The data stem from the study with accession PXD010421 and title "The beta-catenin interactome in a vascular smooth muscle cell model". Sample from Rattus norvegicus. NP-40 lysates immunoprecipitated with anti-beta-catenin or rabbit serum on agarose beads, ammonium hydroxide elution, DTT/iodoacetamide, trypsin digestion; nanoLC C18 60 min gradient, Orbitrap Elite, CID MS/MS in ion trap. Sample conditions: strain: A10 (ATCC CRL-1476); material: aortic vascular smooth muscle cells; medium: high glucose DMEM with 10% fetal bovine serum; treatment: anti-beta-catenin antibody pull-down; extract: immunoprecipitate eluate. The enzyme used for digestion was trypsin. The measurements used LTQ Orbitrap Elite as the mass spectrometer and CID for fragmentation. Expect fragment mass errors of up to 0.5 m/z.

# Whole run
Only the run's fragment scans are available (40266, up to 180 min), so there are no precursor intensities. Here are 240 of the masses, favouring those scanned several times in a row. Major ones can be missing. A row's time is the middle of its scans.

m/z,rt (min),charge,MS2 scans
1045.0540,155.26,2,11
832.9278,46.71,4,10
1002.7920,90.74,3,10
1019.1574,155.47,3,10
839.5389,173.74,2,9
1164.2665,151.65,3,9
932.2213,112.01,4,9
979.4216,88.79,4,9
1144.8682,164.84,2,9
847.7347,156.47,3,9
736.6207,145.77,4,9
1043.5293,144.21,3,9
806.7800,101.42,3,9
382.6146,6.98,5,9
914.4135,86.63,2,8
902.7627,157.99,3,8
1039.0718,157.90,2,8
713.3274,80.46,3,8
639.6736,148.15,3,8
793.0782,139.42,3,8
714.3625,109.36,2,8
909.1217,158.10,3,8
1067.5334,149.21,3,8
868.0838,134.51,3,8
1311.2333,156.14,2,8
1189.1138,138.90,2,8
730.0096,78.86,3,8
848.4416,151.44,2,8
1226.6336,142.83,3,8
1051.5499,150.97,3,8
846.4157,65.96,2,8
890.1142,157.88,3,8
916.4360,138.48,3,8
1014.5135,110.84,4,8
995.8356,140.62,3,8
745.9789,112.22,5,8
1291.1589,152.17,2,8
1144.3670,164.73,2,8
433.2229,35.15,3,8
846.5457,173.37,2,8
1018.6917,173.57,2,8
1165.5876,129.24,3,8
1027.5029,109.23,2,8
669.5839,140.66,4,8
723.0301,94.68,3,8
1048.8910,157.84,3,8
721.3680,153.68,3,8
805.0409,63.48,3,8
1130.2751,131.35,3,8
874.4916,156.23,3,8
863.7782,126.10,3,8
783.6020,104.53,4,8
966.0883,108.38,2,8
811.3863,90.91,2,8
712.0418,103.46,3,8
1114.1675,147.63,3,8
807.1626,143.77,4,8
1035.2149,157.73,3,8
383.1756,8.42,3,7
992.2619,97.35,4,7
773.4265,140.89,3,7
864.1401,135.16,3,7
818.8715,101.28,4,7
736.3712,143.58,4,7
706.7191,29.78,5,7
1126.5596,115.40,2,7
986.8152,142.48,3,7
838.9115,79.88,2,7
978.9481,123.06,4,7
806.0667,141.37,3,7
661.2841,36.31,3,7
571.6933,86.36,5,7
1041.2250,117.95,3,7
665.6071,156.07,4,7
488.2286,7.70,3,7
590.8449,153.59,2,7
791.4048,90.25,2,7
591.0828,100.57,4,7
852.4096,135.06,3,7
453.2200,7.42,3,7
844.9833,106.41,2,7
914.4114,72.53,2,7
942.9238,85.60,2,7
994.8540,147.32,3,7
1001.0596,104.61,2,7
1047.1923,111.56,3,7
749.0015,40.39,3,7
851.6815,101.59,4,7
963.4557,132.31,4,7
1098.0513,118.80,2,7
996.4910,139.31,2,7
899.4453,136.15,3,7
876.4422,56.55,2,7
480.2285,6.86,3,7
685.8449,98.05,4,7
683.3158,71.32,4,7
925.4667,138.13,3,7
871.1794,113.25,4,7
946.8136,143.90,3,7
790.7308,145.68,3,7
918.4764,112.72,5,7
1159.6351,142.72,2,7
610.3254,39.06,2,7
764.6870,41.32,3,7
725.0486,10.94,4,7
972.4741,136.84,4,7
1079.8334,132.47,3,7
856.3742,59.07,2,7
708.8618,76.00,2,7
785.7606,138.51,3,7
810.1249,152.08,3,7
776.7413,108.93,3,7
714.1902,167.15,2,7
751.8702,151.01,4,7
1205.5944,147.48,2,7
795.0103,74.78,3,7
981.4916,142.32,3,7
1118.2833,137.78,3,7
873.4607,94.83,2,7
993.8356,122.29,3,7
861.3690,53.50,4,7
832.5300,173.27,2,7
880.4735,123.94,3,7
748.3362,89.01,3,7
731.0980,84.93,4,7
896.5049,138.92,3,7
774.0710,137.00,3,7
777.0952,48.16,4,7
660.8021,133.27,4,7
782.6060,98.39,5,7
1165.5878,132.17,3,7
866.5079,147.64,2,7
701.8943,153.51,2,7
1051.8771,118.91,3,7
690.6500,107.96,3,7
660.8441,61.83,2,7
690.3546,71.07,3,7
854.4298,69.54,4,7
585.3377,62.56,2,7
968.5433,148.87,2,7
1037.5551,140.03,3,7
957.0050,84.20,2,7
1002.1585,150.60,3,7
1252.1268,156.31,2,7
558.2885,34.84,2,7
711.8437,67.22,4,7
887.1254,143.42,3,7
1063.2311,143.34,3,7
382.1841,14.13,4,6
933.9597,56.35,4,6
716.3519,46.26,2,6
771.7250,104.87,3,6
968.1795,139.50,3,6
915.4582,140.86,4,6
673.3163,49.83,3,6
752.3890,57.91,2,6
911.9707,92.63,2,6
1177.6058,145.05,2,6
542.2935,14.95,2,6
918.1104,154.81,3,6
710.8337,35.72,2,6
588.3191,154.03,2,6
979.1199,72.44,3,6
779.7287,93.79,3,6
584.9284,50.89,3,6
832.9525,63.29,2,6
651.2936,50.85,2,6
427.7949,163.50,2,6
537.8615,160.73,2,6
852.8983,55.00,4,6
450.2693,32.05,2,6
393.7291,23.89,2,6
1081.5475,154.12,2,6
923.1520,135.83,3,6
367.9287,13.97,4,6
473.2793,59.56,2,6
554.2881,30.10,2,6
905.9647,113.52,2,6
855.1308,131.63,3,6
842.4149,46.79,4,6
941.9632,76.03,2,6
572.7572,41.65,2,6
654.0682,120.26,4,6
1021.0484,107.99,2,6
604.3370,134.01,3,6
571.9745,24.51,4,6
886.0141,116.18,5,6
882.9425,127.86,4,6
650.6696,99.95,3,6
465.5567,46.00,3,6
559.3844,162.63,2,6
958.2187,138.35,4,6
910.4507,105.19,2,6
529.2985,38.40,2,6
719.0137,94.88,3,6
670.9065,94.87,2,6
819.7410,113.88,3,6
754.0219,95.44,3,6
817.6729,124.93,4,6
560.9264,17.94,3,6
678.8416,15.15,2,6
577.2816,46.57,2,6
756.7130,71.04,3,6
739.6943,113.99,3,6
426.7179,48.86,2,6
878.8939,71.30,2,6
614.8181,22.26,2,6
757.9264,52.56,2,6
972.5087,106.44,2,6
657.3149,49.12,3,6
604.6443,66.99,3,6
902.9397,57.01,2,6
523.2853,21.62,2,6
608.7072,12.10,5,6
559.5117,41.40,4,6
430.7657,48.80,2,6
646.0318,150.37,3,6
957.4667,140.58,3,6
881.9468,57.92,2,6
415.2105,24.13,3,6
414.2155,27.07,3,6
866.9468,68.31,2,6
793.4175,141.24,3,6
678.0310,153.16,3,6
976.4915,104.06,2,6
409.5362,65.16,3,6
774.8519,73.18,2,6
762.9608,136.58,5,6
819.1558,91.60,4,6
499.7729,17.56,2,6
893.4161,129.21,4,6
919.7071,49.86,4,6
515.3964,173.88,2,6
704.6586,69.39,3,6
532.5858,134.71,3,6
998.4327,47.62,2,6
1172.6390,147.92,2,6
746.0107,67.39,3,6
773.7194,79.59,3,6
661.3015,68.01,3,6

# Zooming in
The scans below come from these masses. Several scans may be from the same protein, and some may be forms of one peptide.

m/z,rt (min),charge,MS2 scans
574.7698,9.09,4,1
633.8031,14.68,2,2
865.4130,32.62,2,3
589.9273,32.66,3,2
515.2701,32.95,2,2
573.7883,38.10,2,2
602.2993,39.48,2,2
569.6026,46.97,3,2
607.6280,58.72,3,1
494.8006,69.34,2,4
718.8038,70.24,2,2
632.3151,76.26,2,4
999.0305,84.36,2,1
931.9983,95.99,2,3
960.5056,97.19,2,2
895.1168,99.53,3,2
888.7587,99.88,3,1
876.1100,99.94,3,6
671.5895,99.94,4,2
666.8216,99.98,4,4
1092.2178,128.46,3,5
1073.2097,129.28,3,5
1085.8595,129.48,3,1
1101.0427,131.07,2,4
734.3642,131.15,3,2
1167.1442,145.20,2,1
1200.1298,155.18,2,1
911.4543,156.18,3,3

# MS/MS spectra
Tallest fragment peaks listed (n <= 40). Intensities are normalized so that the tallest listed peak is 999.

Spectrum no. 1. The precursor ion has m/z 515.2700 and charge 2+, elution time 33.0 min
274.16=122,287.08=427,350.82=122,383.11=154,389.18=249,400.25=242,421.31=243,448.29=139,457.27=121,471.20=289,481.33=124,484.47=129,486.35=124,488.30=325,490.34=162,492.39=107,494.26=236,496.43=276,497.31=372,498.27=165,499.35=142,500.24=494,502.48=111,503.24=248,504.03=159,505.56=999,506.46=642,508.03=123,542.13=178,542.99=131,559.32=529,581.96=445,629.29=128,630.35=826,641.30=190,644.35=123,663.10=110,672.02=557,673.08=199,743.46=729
What it could be:
#1 [Carbamidomethyl]-NDLAAVDVR 0.60
#2 ND[Carbamidomethyl]LAAVDVR 0.15
Same sequence; the site is what is uncertain.
Fragments explained for the first candidate: 274.16 [y2]; 287.08 [b2]; 383.11 [b3-NH3]; 389.18 [y3]; 400.25 [b3]; 471.20 [b4]; 488.30 [y4]; 559.32 [y5]; 630.35 [y6]; 641.30 [b6]; 743.46 [y7]

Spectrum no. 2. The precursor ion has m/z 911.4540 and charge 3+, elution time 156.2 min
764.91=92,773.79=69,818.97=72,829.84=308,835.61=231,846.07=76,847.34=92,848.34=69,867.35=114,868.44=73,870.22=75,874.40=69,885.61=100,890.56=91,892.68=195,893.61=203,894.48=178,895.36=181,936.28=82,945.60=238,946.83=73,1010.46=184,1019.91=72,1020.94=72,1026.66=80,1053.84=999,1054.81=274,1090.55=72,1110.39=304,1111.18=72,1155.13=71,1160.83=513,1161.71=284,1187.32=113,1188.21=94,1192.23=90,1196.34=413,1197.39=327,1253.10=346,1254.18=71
What it could be:
#1 DILATISEVVYIDLLEGDTEC[Carbamidomethyl]HAR 0.90
Peaks accounted for: 829.84 [b15++]; 835.61 [y22+++]; 885.61 [b16-H2O++]; 945.60 [y16++ or y8]; 1010.46 [y17++]; 1053.84 [y18++]; 1110.39 [y19++]; 1160.83 [y20++]; 1187.32 [y10 or y21-H2O++]; 1196.34 [y21++]; 1253.10 [y22++]

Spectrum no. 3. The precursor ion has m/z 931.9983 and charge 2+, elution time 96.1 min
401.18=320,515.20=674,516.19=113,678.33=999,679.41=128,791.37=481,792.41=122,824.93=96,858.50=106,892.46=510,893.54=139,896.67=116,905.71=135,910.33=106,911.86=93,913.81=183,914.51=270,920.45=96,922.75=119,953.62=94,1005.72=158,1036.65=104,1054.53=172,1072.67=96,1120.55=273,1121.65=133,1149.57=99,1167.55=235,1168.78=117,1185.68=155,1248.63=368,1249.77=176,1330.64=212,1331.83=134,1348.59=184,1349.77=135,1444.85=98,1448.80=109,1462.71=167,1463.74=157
What it could be:
#1 ITISSLQDLTLYNPER 0.99
Peaks accounted for: 401.18 [y3]; 515.20 [y4]; 516.19 [y4 13C]; 678.33 [y5]; 679.41 [y5 13C]; 791.37 [y6]; 792.41 [y6 13C]; 824.93 [y14++]; 858.50 [b8]; 892.46 [y7]; 893.54 [y7 13C]; 1054.53 [b10-H2O]; 1072.67 [b10]; 1120.55 [y9]; 1121.65 [y9 13C]; 1185.68 [b11]; 1248.63 [y10]; 1249.77 [y10 13C]; 1330.64 [b12-H2O]; 1331.83 [b12-H2O 13C]; 1348.59 [b12]; 1349.77 [b12 13C]; 1444.85 [b13-H2O]; 1448.80 [y12]; 1462.71 [b13]; 1463.74 [b13 13C]

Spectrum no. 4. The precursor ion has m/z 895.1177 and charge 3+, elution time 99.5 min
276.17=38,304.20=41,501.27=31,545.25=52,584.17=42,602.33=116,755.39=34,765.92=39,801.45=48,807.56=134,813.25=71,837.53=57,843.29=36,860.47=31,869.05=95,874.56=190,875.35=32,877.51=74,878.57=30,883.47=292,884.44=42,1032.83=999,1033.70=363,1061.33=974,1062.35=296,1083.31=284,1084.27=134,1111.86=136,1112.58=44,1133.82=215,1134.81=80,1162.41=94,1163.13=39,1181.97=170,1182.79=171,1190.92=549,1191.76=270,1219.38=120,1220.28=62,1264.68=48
What it could be: no confident match

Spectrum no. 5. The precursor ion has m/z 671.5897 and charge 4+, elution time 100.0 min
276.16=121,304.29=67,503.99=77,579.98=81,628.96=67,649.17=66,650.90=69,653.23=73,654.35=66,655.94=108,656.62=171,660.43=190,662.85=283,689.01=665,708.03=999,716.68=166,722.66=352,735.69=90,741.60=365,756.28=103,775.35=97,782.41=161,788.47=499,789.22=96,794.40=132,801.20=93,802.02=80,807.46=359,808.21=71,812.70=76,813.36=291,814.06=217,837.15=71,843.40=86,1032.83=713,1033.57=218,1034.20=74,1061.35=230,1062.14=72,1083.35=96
What it could be: unknown

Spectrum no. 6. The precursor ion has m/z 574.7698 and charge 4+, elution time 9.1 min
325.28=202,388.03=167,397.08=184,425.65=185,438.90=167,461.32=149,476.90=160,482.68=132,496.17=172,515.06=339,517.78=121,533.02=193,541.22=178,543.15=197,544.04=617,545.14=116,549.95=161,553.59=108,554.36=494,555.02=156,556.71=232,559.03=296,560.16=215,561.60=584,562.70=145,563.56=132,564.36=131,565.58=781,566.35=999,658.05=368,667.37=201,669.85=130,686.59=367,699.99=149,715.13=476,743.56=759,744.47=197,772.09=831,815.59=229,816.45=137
What it could be:
#1 AHSAGATASGGGGPQAQTHGEPHGR 0.90
Peaks accounted for: 496.17 [y15+++]; 515.06 [y16+++]; 544.04 [y17+++]; 658.05 [y12++]; 667.37 [b8]; 686.59 [y13++]; 715.13 [y14++]; 743.56 [y15++]; 772.09 [y16++]; 815.59 [y17++]

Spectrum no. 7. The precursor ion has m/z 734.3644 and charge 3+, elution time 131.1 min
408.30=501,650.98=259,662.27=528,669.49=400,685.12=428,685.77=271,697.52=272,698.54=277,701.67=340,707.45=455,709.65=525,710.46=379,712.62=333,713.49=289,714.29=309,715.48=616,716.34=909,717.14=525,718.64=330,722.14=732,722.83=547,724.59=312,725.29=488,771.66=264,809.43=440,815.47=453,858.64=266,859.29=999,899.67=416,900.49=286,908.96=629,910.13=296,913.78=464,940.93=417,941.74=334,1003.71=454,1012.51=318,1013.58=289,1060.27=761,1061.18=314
What it could be:
#1 ALTVWELISSEYFTEEQR 0.90
Peaks accounted for: 662.27 [y5]; 685.77 [y11-H2O++]; 809.43 [y6]; 908.96 [y14++]

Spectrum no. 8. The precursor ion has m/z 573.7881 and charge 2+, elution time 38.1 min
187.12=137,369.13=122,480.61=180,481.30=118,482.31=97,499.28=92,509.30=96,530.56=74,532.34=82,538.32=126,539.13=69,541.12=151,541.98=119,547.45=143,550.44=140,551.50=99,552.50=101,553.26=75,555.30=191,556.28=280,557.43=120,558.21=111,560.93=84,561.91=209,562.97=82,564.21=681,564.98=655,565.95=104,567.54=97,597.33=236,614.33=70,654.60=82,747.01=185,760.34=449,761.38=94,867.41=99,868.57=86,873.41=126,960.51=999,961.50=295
What it could be:
#1 SVSLYYTGEK 0.99
Peaks accounted for: 187.12 [b2]; 530.56 [y9++]; 532.34 [b5-H2O]; 550.44 [b5]; 597.33 [y5]; 760.34 [y6]; 761.38 [y6 13C]; 873.41 [y7]; 960.51 [y8]; 961.50 [y8 13C]

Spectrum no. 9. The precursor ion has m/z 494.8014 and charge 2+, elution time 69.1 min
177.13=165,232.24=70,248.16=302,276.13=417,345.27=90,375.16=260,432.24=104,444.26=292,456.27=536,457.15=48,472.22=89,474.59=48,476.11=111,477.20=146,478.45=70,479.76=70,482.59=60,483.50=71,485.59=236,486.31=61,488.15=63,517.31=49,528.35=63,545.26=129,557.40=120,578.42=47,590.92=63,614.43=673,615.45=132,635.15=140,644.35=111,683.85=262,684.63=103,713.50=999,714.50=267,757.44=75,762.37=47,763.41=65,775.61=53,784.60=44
What it could be:
#1 FQLKPLSR 0.80
Peaks accounted for: 248.16 [a2]; 276.13 [b2]; 375.16 [y3]; 472.22 [y4]; 485.59 [parent-H2O++]; 517.31 [b4]; 614.43 [b5]; 615.45 [b5 13C]; 713.50 [y6]; 714.50 [y6 13C]

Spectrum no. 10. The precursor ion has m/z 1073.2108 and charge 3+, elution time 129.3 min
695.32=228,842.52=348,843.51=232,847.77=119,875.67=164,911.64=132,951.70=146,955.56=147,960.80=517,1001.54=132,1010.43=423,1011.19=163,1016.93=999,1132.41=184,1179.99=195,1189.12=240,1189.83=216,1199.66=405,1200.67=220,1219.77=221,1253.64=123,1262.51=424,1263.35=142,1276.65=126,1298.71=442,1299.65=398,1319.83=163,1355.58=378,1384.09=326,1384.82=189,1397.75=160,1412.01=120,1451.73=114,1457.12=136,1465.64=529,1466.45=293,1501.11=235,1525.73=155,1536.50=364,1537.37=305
What it could be:
#1 GLPQLGTLGAGNHYAEIQVVDEIFNEYAAK 0.99
Peaks accounted for: 695.32 [y6]; 842.52 [y7]; 843.51 [y7 13C]; 875.67 [y15-H2O++]; 951.70 [b19-H2O++]; 955.56 [y8]; 960.80 [b19++]; 1010.43 [b20++]; 1016.93 [y28+++]; 1132.41 [b22++]; 1199.66 [y10]; 1200.67 [y10 13C]; 1219.77 [y22++]; 1262.51 [b24++]; 1298.71 [y11]; 1299.65 [y11 13C]; 1355.58 [y25++]; 1384.09 [b26++]; 1397.75 [y12]; 1412.01 [y26++]; 1465.64 [b27++]; 1501.11 [b28++]; 1525.73 [y13]; 1536.50 [b29++]

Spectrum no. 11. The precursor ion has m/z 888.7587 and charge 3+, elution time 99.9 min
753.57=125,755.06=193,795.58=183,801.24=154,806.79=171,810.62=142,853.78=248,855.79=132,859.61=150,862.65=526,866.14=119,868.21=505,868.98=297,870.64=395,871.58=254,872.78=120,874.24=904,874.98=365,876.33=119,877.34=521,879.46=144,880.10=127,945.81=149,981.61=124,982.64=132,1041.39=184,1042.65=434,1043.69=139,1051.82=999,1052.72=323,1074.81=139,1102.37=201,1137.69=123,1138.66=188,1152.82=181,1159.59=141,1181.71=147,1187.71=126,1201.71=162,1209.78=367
What it could be:
#1 VFNTTPDDLDLHVIYDVSHNIAK + a calcium ion in place of two protons (+37.947 Da) (site open) 0.40
Peaks accounted for: 753.57 [b13++]; 755.06 [y13++]; 945.81 [y16++]; 1041.39 [b9]; 1051.82 [y18++]; 1152.82 [y20++]; 1159.59 [y10]; 1209.78 [y21++]

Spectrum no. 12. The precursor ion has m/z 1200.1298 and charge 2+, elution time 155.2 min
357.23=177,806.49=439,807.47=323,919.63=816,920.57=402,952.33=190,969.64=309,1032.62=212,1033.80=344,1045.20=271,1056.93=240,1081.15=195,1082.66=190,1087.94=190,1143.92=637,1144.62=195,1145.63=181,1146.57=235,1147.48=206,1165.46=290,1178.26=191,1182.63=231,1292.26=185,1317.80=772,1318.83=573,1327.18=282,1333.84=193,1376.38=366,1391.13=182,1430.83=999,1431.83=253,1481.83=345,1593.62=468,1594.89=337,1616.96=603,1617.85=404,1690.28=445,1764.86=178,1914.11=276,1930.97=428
What it could be:
#1 IPC[Carbamidomethyl]VNAQWLGDILLGNFEALR 0.90
Peaks accounted for: 806.49 [y7]; 919.63 [y8]; 920.57 [y8 13C]; 969.64 [b8]; 1032.62 [y9]; 1082.66 [b9]; 1143.92 [y20++]; 1317.80 [y12]; 1318.83 [y12 13C]; 1430.83 [y13]; 1431.83 [y13 13C]; 1616.96 [y14]; 1617.85 [y14 13C]; 1764.86 [b16]

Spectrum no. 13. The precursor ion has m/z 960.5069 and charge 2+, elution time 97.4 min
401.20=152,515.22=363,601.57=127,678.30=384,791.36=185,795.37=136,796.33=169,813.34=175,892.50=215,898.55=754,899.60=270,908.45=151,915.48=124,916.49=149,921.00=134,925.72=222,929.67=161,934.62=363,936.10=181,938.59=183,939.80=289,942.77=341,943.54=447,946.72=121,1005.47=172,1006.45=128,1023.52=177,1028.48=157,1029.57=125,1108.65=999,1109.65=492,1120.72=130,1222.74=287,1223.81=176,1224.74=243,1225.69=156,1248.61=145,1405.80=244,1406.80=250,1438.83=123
Compared with scan 3, this peptide measures about 57.02 Da heavier. Shared peaks include that scan's y3, y4, y5, y6, y7 and y10. Shifted by that mass: scan 3's b8 to 915.48, b12 to 1405.80.
What it could be:
#1 [Carbamidomethyl]-ITISSLQDLTLYNPER 0.65
Peaks accounted for: 401.20 [y3]; 515.22 [y4]; 678.30 [y5]; 791.36 [y6]; 892.50 [y7]; 915.48 [b8]; 1005.47 [y8]; 1006.45 [y8 13C]; 1028.48 [b9]; 1029.57 [b9 13C]; 1224.74 [b11-H2O]; 1248.61 [y10]; 1405.80 [b12]; 1406.80 [b12 13C]

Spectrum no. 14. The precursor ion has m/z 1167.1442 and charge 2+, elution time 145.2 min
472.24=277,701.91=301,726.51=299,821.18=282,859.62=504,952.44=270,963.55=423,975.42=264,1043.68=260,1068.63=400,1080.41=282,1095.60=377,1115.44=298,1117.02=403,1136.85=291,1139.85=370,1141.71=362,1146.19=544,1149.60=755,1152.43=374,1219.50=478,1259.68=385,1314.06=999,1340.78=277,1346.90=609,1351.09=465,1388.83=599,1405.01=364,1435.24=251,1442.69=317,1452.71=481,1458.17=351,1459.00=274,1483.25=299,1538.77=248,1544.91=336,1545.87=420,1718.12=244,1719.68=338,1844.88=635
What it could be:
#1 [Carbamidomethyl]-QFVQSAKEVANSTANLVKTIK 0.35
Peaks accounted for: 472.24 [y4-NH3]; 975.42 [b8]; 1259.68 [y12 or b11]; 1340.78 [y13-H2O]; 1346.90 [b12]; 1844.88 [b17]

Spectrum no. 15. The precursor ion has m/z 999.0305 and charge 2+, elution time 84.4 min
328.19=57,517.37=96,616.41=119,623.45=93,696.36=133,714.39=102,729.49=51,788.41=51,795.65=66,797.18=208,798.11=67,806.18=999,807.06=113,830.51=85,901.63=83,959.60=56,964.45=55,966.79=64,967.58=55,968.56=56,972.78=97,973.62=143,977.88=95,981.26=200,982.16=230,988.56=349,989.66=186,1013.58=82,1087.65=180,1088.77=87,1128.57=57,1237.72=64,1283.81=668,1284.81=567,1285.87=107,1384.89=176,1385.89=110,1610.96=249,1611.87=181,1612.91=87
What it could be:
#1 EEGAPETPVVSATIVGTLAR 0.99
Peaks accounted for: 517.37 [y5]; 616.41 [y6]; 696.36 [b7-H2O]; 714.39 [b7]; 729.49 [y7]; 797.18 [y16-H2O++]; 806.18 [y16++]; 830.51 [y8]; 901.63 [y9]; 988.56 [y10]; 989.66 [y10 13C]; 1087.65 [y11]; 1088.77 [y11 13C]; 1283.81 [y13]; 1284.81 [y13 13C]; 1384.89 [y14]; 1385.89 [y14 13C]; 1610.96 [y16]; 1611.87 [y16 13C]

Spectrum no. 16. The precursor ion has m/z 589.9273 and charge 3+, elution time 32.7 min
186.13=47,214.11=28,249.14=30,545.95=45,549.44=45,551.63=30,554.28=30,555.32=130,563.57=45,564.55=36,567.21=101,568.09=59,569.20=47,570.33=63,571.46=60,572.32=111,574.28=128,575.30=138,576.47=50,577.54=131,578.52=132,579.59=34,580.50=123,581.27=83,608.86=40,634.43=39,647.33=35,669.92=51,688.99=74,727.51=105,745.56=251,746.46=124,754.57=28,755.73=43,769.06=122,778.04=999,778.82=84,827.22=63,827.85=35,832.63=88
What it could be:
#1 NVTDVVNTC[Carbamidomethyl]HDAGISK plus a calcium ion in place of two protons (+37.947 Da), site not determined 0.40
Peaks accounted for: 186.13 [a2]; 214.11 [b2]; 647.33 [b11++]; 669.92 [y12++]; 727.51 [y13++]; 769.06 [y14-H2O++]; 778.04 [y14++]

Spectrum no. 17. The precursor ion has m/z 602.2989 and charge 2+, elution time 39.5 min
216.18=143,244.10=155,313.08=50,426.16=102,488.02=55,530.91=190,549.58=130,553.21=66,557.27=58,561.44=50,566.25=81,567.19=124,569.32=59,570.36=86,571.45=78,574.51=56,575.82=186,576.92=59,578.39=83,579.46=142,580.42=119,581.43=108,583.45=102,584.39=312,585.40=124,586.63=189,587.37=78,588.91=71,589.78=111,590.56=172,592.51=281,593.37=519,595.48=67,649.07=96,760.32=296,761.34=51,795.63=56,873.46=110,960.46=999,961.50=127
What it could be:
#1 [Carbamidomethyl]-SVSLYYTGEK 0.30
Peaks accounted for: 216.18 [a2]; 244.10 [b2]; 313.08 [b3-H2O]; 426.16 [b4-H2O]; 593.37 [parent-H2O++]; 760.32 [y6]; 761.34 [y6 13C]; 873.46 [y7]; 960.46 [y8]; 961.50 [y8 13C]

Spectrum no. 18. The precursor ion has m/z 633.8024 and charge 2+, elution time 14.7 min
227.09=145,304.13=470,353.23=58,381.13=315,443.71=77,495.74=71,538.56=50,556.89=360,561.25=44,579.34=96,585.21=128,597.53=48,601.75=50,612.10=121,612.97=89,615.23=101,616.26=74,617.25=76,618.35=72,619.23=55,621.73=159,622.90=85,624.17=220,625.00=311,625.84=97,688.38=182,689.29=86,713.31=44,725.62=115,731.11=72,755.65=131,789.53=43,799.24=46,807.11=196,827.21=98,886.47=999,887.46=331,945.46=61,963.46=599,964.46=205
What it could be:
#1 PGPEPTPATDER 0.99
Peaks accounted for: 304.13 [y2]; 353.23 [a4]; 381.13 [b4]; 443.71 [y8++]; 556.89 [y10++]; 561.25 [b6-H2O]; 579.34 [b6]; 585.21 [y11++]; 625.00 [parent-H2O++]; 688.38 [y6]; 689.29 [y6 13C]; 789.53 [y7]; 886.47 [y8]; 887.46 [y8 13C]; 945.46 [b10-H2O]; 963.46 [b10]; 964.46 [b10 13C]

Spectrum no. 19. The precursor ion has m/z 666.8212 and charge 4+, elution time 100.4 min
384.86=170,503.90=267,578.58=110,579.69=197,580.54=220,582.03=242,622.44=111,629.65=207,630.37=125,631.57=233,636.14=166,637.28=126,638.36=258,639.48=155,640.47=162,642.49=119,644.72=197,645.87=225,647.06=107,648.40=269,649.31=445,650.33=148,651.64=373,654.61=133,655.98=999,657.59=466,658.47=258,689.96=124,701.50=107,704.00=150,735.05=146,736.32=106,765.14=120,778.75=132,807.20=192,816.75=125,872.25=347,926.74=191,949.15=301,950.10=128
What it could be:
#1 VFNTTPDDLDLHVIYDVSHNIAK with a calcium ion in place of two protons (+37.947 Da) (unlocalised) 0.90
Peaks accounted for: 384.86 [y7++]; 503.90 [y13+++]; 580.54 [y10++]; 704.00 [b12++]; 926.74 [y16++]; 949.15 [b16++]

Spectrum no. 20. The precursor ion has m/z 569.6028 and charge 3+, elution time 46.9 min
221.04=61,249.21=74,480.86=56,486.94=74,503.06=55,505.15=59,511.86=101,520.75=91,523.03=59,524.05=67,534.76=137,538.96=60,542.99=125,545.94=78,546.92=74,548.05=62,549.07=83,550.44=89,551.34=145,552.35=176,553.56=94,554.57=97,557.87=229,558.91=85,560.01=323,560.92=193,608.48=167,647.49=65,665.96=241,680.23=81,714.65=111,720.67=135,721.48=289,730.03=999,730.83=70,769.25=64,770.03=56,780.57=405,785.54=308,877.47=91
What it could be:
#1 FTQDDKEYQEYLK 0.99
Peaks accounted for: 221.04 [a2]; 249.21 [b2]; 520.75 [y12+++]; 552.35 [y4]; 608.48 [y9++]; 665.96 [y10++]; 680.23 [y5]; 730.03 [y11++]; 780.57 [y12++]

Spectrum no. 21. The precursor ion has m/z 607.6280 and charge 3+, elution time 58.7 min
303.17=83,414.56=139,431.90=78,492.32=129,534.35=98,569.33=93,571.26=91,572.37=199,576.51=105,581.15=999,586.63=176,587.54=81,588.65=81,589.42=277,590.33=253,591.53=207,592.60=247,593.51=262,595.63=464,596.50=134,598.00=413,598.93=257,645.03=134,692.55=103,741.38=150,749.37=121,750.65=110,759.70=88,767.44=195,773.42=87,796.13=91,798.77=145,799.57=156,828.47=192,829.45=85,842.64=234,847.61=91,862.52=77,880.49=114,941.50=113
What it could be:
#1 HSWNLEILSGDHEQR 0.99
Peaks accounted for: 303.17 [y2]; 431.90 [b7-H2O++]; 569.33 [y4]; 592.60 [y10++]; 741.38 [y6]; 749.37 [b6-H2O]; 767.44 [b6]; 828.47 [y7]; 829.45 [y7 13C]; 842.64 [y14++]; 862.52 [b7-H2O]; 880.49 [b7]; 941.50 [y8]

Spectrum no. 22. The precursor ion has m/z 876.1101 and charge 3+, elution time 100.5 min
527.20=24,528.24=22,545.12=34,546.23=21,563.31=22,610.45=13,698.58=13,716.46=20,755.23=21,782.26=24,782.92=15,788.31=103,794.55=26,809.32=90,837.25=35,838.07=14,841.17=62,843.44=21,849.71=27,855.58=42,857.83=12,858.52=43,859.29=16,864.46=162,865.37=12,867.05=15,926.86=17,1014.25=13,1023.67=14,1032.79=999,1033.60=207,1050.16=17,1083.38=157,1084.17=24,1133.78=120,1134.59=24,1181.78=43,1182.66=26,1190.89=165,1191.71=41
What it could be:
#1 VFNTTPDDLDLHVIYDVSHNIAK 0.90
Peaks accounted for: 563.31 [b5]; 755.23 [y13++]; 788.31 [y21-H2O+++]; 1032.79 [y18++]; 1083.38 [y19++]; 1133.78 [y20++]; 1181.78 [y21-H2O++]; 1190.89 [y21++]

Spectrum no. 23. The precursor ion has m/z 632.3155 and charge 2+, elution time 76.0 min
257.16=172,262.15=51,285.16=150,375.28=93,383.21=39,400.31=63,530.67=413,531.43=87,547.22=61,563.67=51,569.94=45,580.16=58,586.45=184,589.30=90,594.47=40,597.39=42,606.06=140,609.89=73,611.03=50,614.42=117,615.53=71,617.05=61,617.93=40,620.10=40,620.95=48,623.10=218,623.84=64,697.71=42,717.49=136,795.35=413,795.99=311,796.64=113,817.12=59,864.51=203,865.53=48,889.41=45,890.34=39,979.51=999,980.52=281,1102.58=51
What it could be:
#1 [Carbamidomethyl]-NLDFQDVLDK 0.60
Peaks accounted for: 257.16 [a2]; 262.15 [y2]; 285.16 [b2]; 375.28 [y3]; 383.21 [b3-NH3]; 400.31 [b3]; 547.22 [b4]; 589.30 [y5]; 623.10 [parent-H2O++]; 717.49 [y6]; 864.51 [y7]; 865.53 [y7 13C]; 889.41 [b7]; 979.51 [y8]; 980.52 [y8 13C]

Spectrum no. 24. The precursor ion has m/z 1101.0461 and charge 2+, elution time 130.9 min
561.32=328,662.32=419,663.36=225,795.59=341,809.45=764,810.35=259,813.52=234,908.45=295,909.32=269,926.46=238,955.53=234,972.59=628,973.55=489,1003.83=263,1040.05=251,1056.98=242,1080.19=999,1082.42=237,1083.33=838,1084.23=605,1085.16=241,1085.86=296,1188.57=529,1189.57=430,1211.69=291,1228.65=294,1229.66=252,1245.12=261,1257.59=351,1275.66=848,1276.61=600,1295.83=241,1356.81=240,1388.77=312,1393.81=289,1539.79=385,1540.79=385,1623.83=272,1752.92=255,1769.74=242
What it could be:
#1 ALTVWELISSEYFTEEQR 0.99
Peaks accounted for: 561.32 [y4]; 662.32 [y5]; 663.36 [y5 13C]; 795.59 [b7-H2O]; 809.45 [y6]; 810.35 [y6 13C]; 813.52 [b7]; 926.46 [b8]; 955.53 [y7-NH3]; 972.59 [y7]; 973.55 [y7 13C]; 1188.57 [y9]; 1189.57 [y9 13C]; 1211.69 [b11-H2O]; 1275.66 [y10]; 1276.61 [y10 13C]; 1388.77 [y11]; 1539.79 [b13]; 1540.79 [b13 13C]; 1752.92 [b15-NH3]

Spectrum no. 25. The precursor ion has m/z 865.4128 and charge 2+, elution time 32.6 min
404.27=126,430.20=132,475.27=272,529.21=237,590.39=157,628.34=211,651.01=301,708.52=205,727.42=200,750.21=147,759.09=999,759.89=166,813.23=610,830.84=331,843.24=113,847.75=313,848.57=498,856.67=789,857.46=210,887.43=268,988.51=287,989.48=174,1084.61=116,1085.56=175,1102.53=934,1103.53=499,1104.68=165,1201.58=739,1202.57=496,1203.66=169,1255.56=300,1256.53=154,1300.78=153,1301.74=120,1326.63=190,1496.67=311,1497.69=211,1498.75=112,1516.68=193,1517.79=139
What it could be:
#1 NVTDVVNTC[Carbamidomethyl]HDAGISK 0.99
Peaks accounted for: 404.27 [y4]; 430.20 [b4]; 475.27 [y5]; 529.21 [b5]; 590.39 [y6]; 628.34 [b6]; 651.01 [y12++]; 708.52 [y13++]; 727.42 [y7]; 759.09 [y14++]; 856.67 [parent-H2O++]; 887.43 [y8]; 988.51 [y9]; 989.48 [y9 13C]; 1085.56 [y10-NH3]; 1102.53 [y10]; 1103.53 [y10 13C]; 1201.58 [y11]; 1202.57 [y11 13C]; 1255.56 [b11]; 1256.53 [b11 13C]; 1300.78 [y12]; 1301.74 [y12 13C]; 1326.63 [b12]; 1496.67 [b14]; 1497.69 [b14 13C]; 1516.68 [y14]; 1517.79 [y14 13C]

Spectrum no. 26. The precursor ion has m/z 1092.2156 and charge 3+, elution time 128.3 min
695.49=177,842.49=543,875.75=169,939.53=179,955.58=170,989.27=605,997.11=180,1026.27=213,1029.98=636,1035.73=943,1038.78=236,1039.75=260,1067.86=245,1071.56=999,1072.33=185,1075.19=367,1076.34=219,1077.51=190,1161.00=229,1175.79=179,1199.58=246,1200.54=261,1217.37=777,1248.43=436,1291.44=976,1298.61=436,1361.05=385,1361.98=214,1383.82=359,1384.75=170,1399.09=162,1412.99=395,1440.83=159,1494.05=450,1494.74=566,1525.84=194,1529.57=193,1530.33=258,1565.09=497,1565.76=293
What it could be:
#1 GLPQLGTLGAGNH[Carbamidomethyl]YAEIQVVDEIFNEYAAK 0.20
#2 GLPQLGTLGAGNHYAE[Carbamidomethyl]IQVVDEIFNEYAAK 0.15
Same sequence; the site is what is uncertain.
Fragments explained for the first candidate: 695.49 [y6]; 842.49 [y7]; 875.75 [b17++ or y15-H2O++]; 939.53 [b18++]; 955.58 [y8]; 989.27 [b19++]; 1035.73 [y28+++]; 1038.78 [b20++]; 1161.00 [b22++]; 1199.58 [y10]; 1217.37 [b23++]; 1248.43 [y22++]; 1298.61 [y11]; 1383.82 [y25++]; 1494.05 [b27++]; 1525.84 [y13]; 1529.57 [b28++]; 1565.09 [b29++]

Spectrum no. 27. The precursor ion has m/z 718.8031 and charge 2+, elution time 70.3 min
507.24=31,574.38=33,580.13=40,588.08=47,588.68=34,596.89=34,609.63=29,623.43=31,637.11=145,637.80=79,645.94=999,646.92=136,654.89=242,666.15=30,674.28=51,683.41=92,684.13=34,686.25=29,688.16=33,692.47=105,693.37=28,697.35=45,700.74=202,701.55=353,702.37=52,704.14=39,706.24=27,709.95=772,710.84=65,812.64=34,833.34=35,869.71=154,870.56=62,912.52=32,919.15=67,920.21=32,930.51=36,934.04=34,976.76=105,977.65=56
What it could be: not identified

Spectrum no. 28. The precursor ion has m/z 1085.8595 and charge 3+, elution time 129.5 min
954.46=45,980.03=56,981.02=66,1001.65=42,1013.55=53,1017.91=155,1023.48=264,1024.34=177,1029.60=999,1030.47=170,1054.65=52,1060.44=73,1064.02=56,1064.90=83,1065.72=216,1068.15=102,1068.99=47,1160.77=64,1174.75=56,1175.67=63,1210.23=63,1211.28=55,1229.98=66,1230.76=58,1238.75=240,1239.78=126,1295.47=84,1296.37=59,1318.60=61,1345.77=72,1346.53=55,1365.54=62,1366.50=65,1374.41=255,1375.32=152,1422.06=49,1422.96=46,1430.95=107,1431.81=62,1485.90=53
What it could be:
#1 GLPQLGTLGAGNHYAEIQVVDEIFNEYAAK with a calcium ion in place of two protons (+37.947 Da) (unlocalised) 0.40
Peaks accounted for: 1174.75 [y20++]; 1210.23 [y21++]; 1238.75 [y22++]; 1295.47 [y23++]; 1345.77 [y24++]; 1374.41 [y25++]; 1430.95 [y26++]

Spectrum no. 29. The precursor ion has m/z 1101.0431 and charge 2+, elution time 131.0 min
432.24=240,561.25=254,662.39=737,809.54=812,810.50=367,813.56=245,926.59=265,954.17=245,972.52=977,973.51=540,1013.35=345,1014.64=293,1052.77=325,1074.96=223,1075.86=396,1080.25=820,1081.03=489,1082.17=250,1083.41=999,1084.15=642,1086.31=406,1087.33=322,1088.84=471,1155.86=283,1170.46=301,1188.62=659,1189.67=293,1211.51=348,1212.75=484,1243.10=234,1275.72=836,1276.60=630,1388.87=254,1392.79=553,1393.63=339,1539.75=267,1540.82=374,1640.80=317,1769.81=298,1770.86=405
The same precursor as scan 24 and at about the same time. The peaks in common include that scan's b13, y4, y5, y6, y7, y9, y10 and y11.
What it could be:
#1 ALTVWELISSEYFTEEQR 0.90
Peaks accounted for: 432.24 [y3]; 561.25 [y4]; 662.39 [y5]; 809.54 [y6]; 810.50 [y6 13C]; 813.56 [b7]; 926.59 [b8]; 972.52 [y7]; 973.51 [y7 13C]; 1188.62 [y9]; 1189.67 [y9 13C]; 1275.72 [y10]; 1276.60 [y10 13C]; 1388.87 [y11]; 1392.79 [b12]; 1393.63 [b12 13C]; 1539.75 [b13]; 1640.80 [b14]; 1769.81 [b15]; 1770.86 [b15 13C]

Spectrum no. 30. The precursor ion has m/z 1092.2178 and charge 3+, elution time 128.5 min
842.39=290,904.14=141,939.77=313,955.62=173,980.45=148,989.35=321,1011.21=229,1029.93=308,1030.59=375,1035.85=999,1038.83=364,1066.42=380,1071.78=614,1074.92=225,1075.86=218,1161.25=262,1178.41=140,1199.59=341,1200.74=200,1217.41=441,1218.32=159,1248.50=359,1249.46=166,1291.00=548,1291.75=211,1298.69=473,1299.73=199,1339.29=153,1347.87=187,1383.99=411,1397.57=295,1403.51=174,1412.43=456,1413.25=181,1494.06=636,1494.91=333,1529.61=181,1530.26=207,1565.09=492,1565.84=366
What it could be:
#1 GLPQLGTLGAGNH[Carbamidomethyl]YAEIQVVDEIFNEYAAK 0.20
#2 GLPQLGTLGAGNHYAE[Carbamidomethyl]IQVVDEIFNEYAAK 0.10
Same sequence; the site is what is uncertain.
Fragments explained for the first candidate: 842.39 [y7]; 904.14 [y24+++]; 939.77 [b18++]; 955.62 [y8]; 989.35 [b19++]; 1035.85 [y28+++]; 1038.83 [b20++]; 1199.59 [y10]; 1200.74 [y10 13C]; 1217.41 [b23++]; 1248.50 [y22++]; 1291.00 [b24++]; 1298.69 [y11]; 1299.73 [y11 13C]; 1347.87 [b25++]; 1383.99 [y25++]; 1397.57 [y12]; 1412.43 [b26++]; 1494.06 [b27++]; 1529.61 [b28++]; 1565.09 [b29++]

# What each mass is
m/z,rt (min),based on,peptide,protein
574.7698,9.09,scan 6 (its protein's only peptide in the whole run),AHSAGATASGGGGPQAQTHGEPHGR,Mepce (rests on one peptide)
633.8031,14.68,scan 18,PGPEPTPATDER,Plec
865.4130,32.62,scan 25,NVTDVVNTC[Carbamidomethyl]HDAGISK,Rtcb
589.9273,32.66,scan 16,"NVTDVVNTC[Carbamidomethyl]HDAGISK, carrying a calcium ion in place of two protons (+37.947 Da) at an undetermined site (only a guess)","Rtcb, if the peptide is right"
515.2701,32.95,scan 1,[Carbamidomethyl]-NDLAAVDVR (uncertain),"Ncl, if the peptide is right"
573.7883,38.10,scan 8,SVSLYYTGEK,Ncl
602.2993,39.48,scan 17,[Carbamidomethyl]-SVSLYYTGEK (only a guess),"Ncl, if the peptide is right"
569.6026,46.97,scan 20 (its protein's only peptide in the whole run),FTQDDKEYQEYLK,Ramac (rests on one peptide)
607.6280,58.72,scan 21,HSWNLEILSGDHEQR,Larp7
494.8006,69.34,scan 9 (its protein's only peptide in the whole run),FQLKPLSR (uncertain),"Cmtr2, if the peptide is right (rests on one peptide)"
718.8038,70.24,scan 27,unlabelled,-
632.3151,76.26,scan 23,[Carbamidomethyl]-NLDFQDVLDK (uncertain),"Rtcb, if the peptide is right"
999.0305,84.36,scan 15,EEGAPETPVVSATIVGTLAR,Plec
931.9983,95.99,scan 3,ITISSLQDLTLYNPER,Igf2bp1
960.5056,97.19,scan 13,[Carbamidomethyl]-ITISSLQDLTLYNPER (uncertain),"Igf2bp1, if the peptide is right"
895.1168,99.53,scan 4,unlabelled,-
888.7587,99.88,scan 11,VFNTTPDDLDLHVIYDVSHNIAK with a calcium ion in place of two protons (+37.947 Da); the site is not settled (only a guess),"Rtcb, if the peptide is right"
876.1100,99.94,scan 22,VFNTTPDDLDLHVIYDVSHNIAK,Rtcb
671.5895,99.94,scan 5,unlabelled,-
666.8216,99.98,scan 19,VFNTTPDDLDLHVIYDVSHNIAK with a calcium ion in place of two protons (+37.947 Da) (unlocalised),Rtcb
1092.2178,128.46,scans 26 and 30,GLPQLGTLGAGNH[Carbamidomethyl]YAEIQVVDEIFNEYAAK (only a guess),"Rtcb, if the peptide is right"
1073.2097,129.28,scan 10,GLPQLGTLGAGNHYAEIQVVDEIFNEYAAK,Rtcb
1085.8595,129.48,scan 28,GLPQLGTLGAGNHYAEIQVVDEIFNEYAAK with a calcium ion in place of two protons (+37.947 Da); the site is not settled (only a guess),"Rtcb, if the peptide is right"
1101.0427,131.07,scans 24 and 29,ALTVWELISSEYFTEEQR,Plec
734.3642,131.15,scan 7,ALTVWELISSEYFTEEQR,Plec
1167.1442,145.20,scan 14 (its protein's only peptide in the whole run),[Carbamidomethyl]-QFVQSAKEVANSTANLVKTIK (only a guess),"Tln1, if the peptide is right (rests on one peptide)"
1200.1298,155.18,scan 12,IPC[Carbamidomethyl]VNAQWLGDILLGNFEALR,Paxip1
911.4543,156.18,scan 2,DILATISEVVYIDLLEGDTEC[Carbamidomethyl]HAR,Larp7

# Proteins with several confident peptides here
- Scans 2 and 21: 2 peptides of La-related protein 7 (Larp7, Q5XI01). These scans cover residues 462-485 and 506-520 of its 571 residues.
- Scans 7, 15, 18, 24 and 29: 3 peptides of Plectin (Plec, P30427). These scans cover residues 152-183 and 3390-3407 of its 4687 residues.
- Scans 10, 19, 22 and 25: 3 peptides of RNA-splicing ligase RtcB homolog (Rtcb, Q6AYT3). These scans cover residues 215-244, 335-357 and 477-492 of its 505 residues. Scans 11, 16, 23, 26, 28 and 30 may belong here too.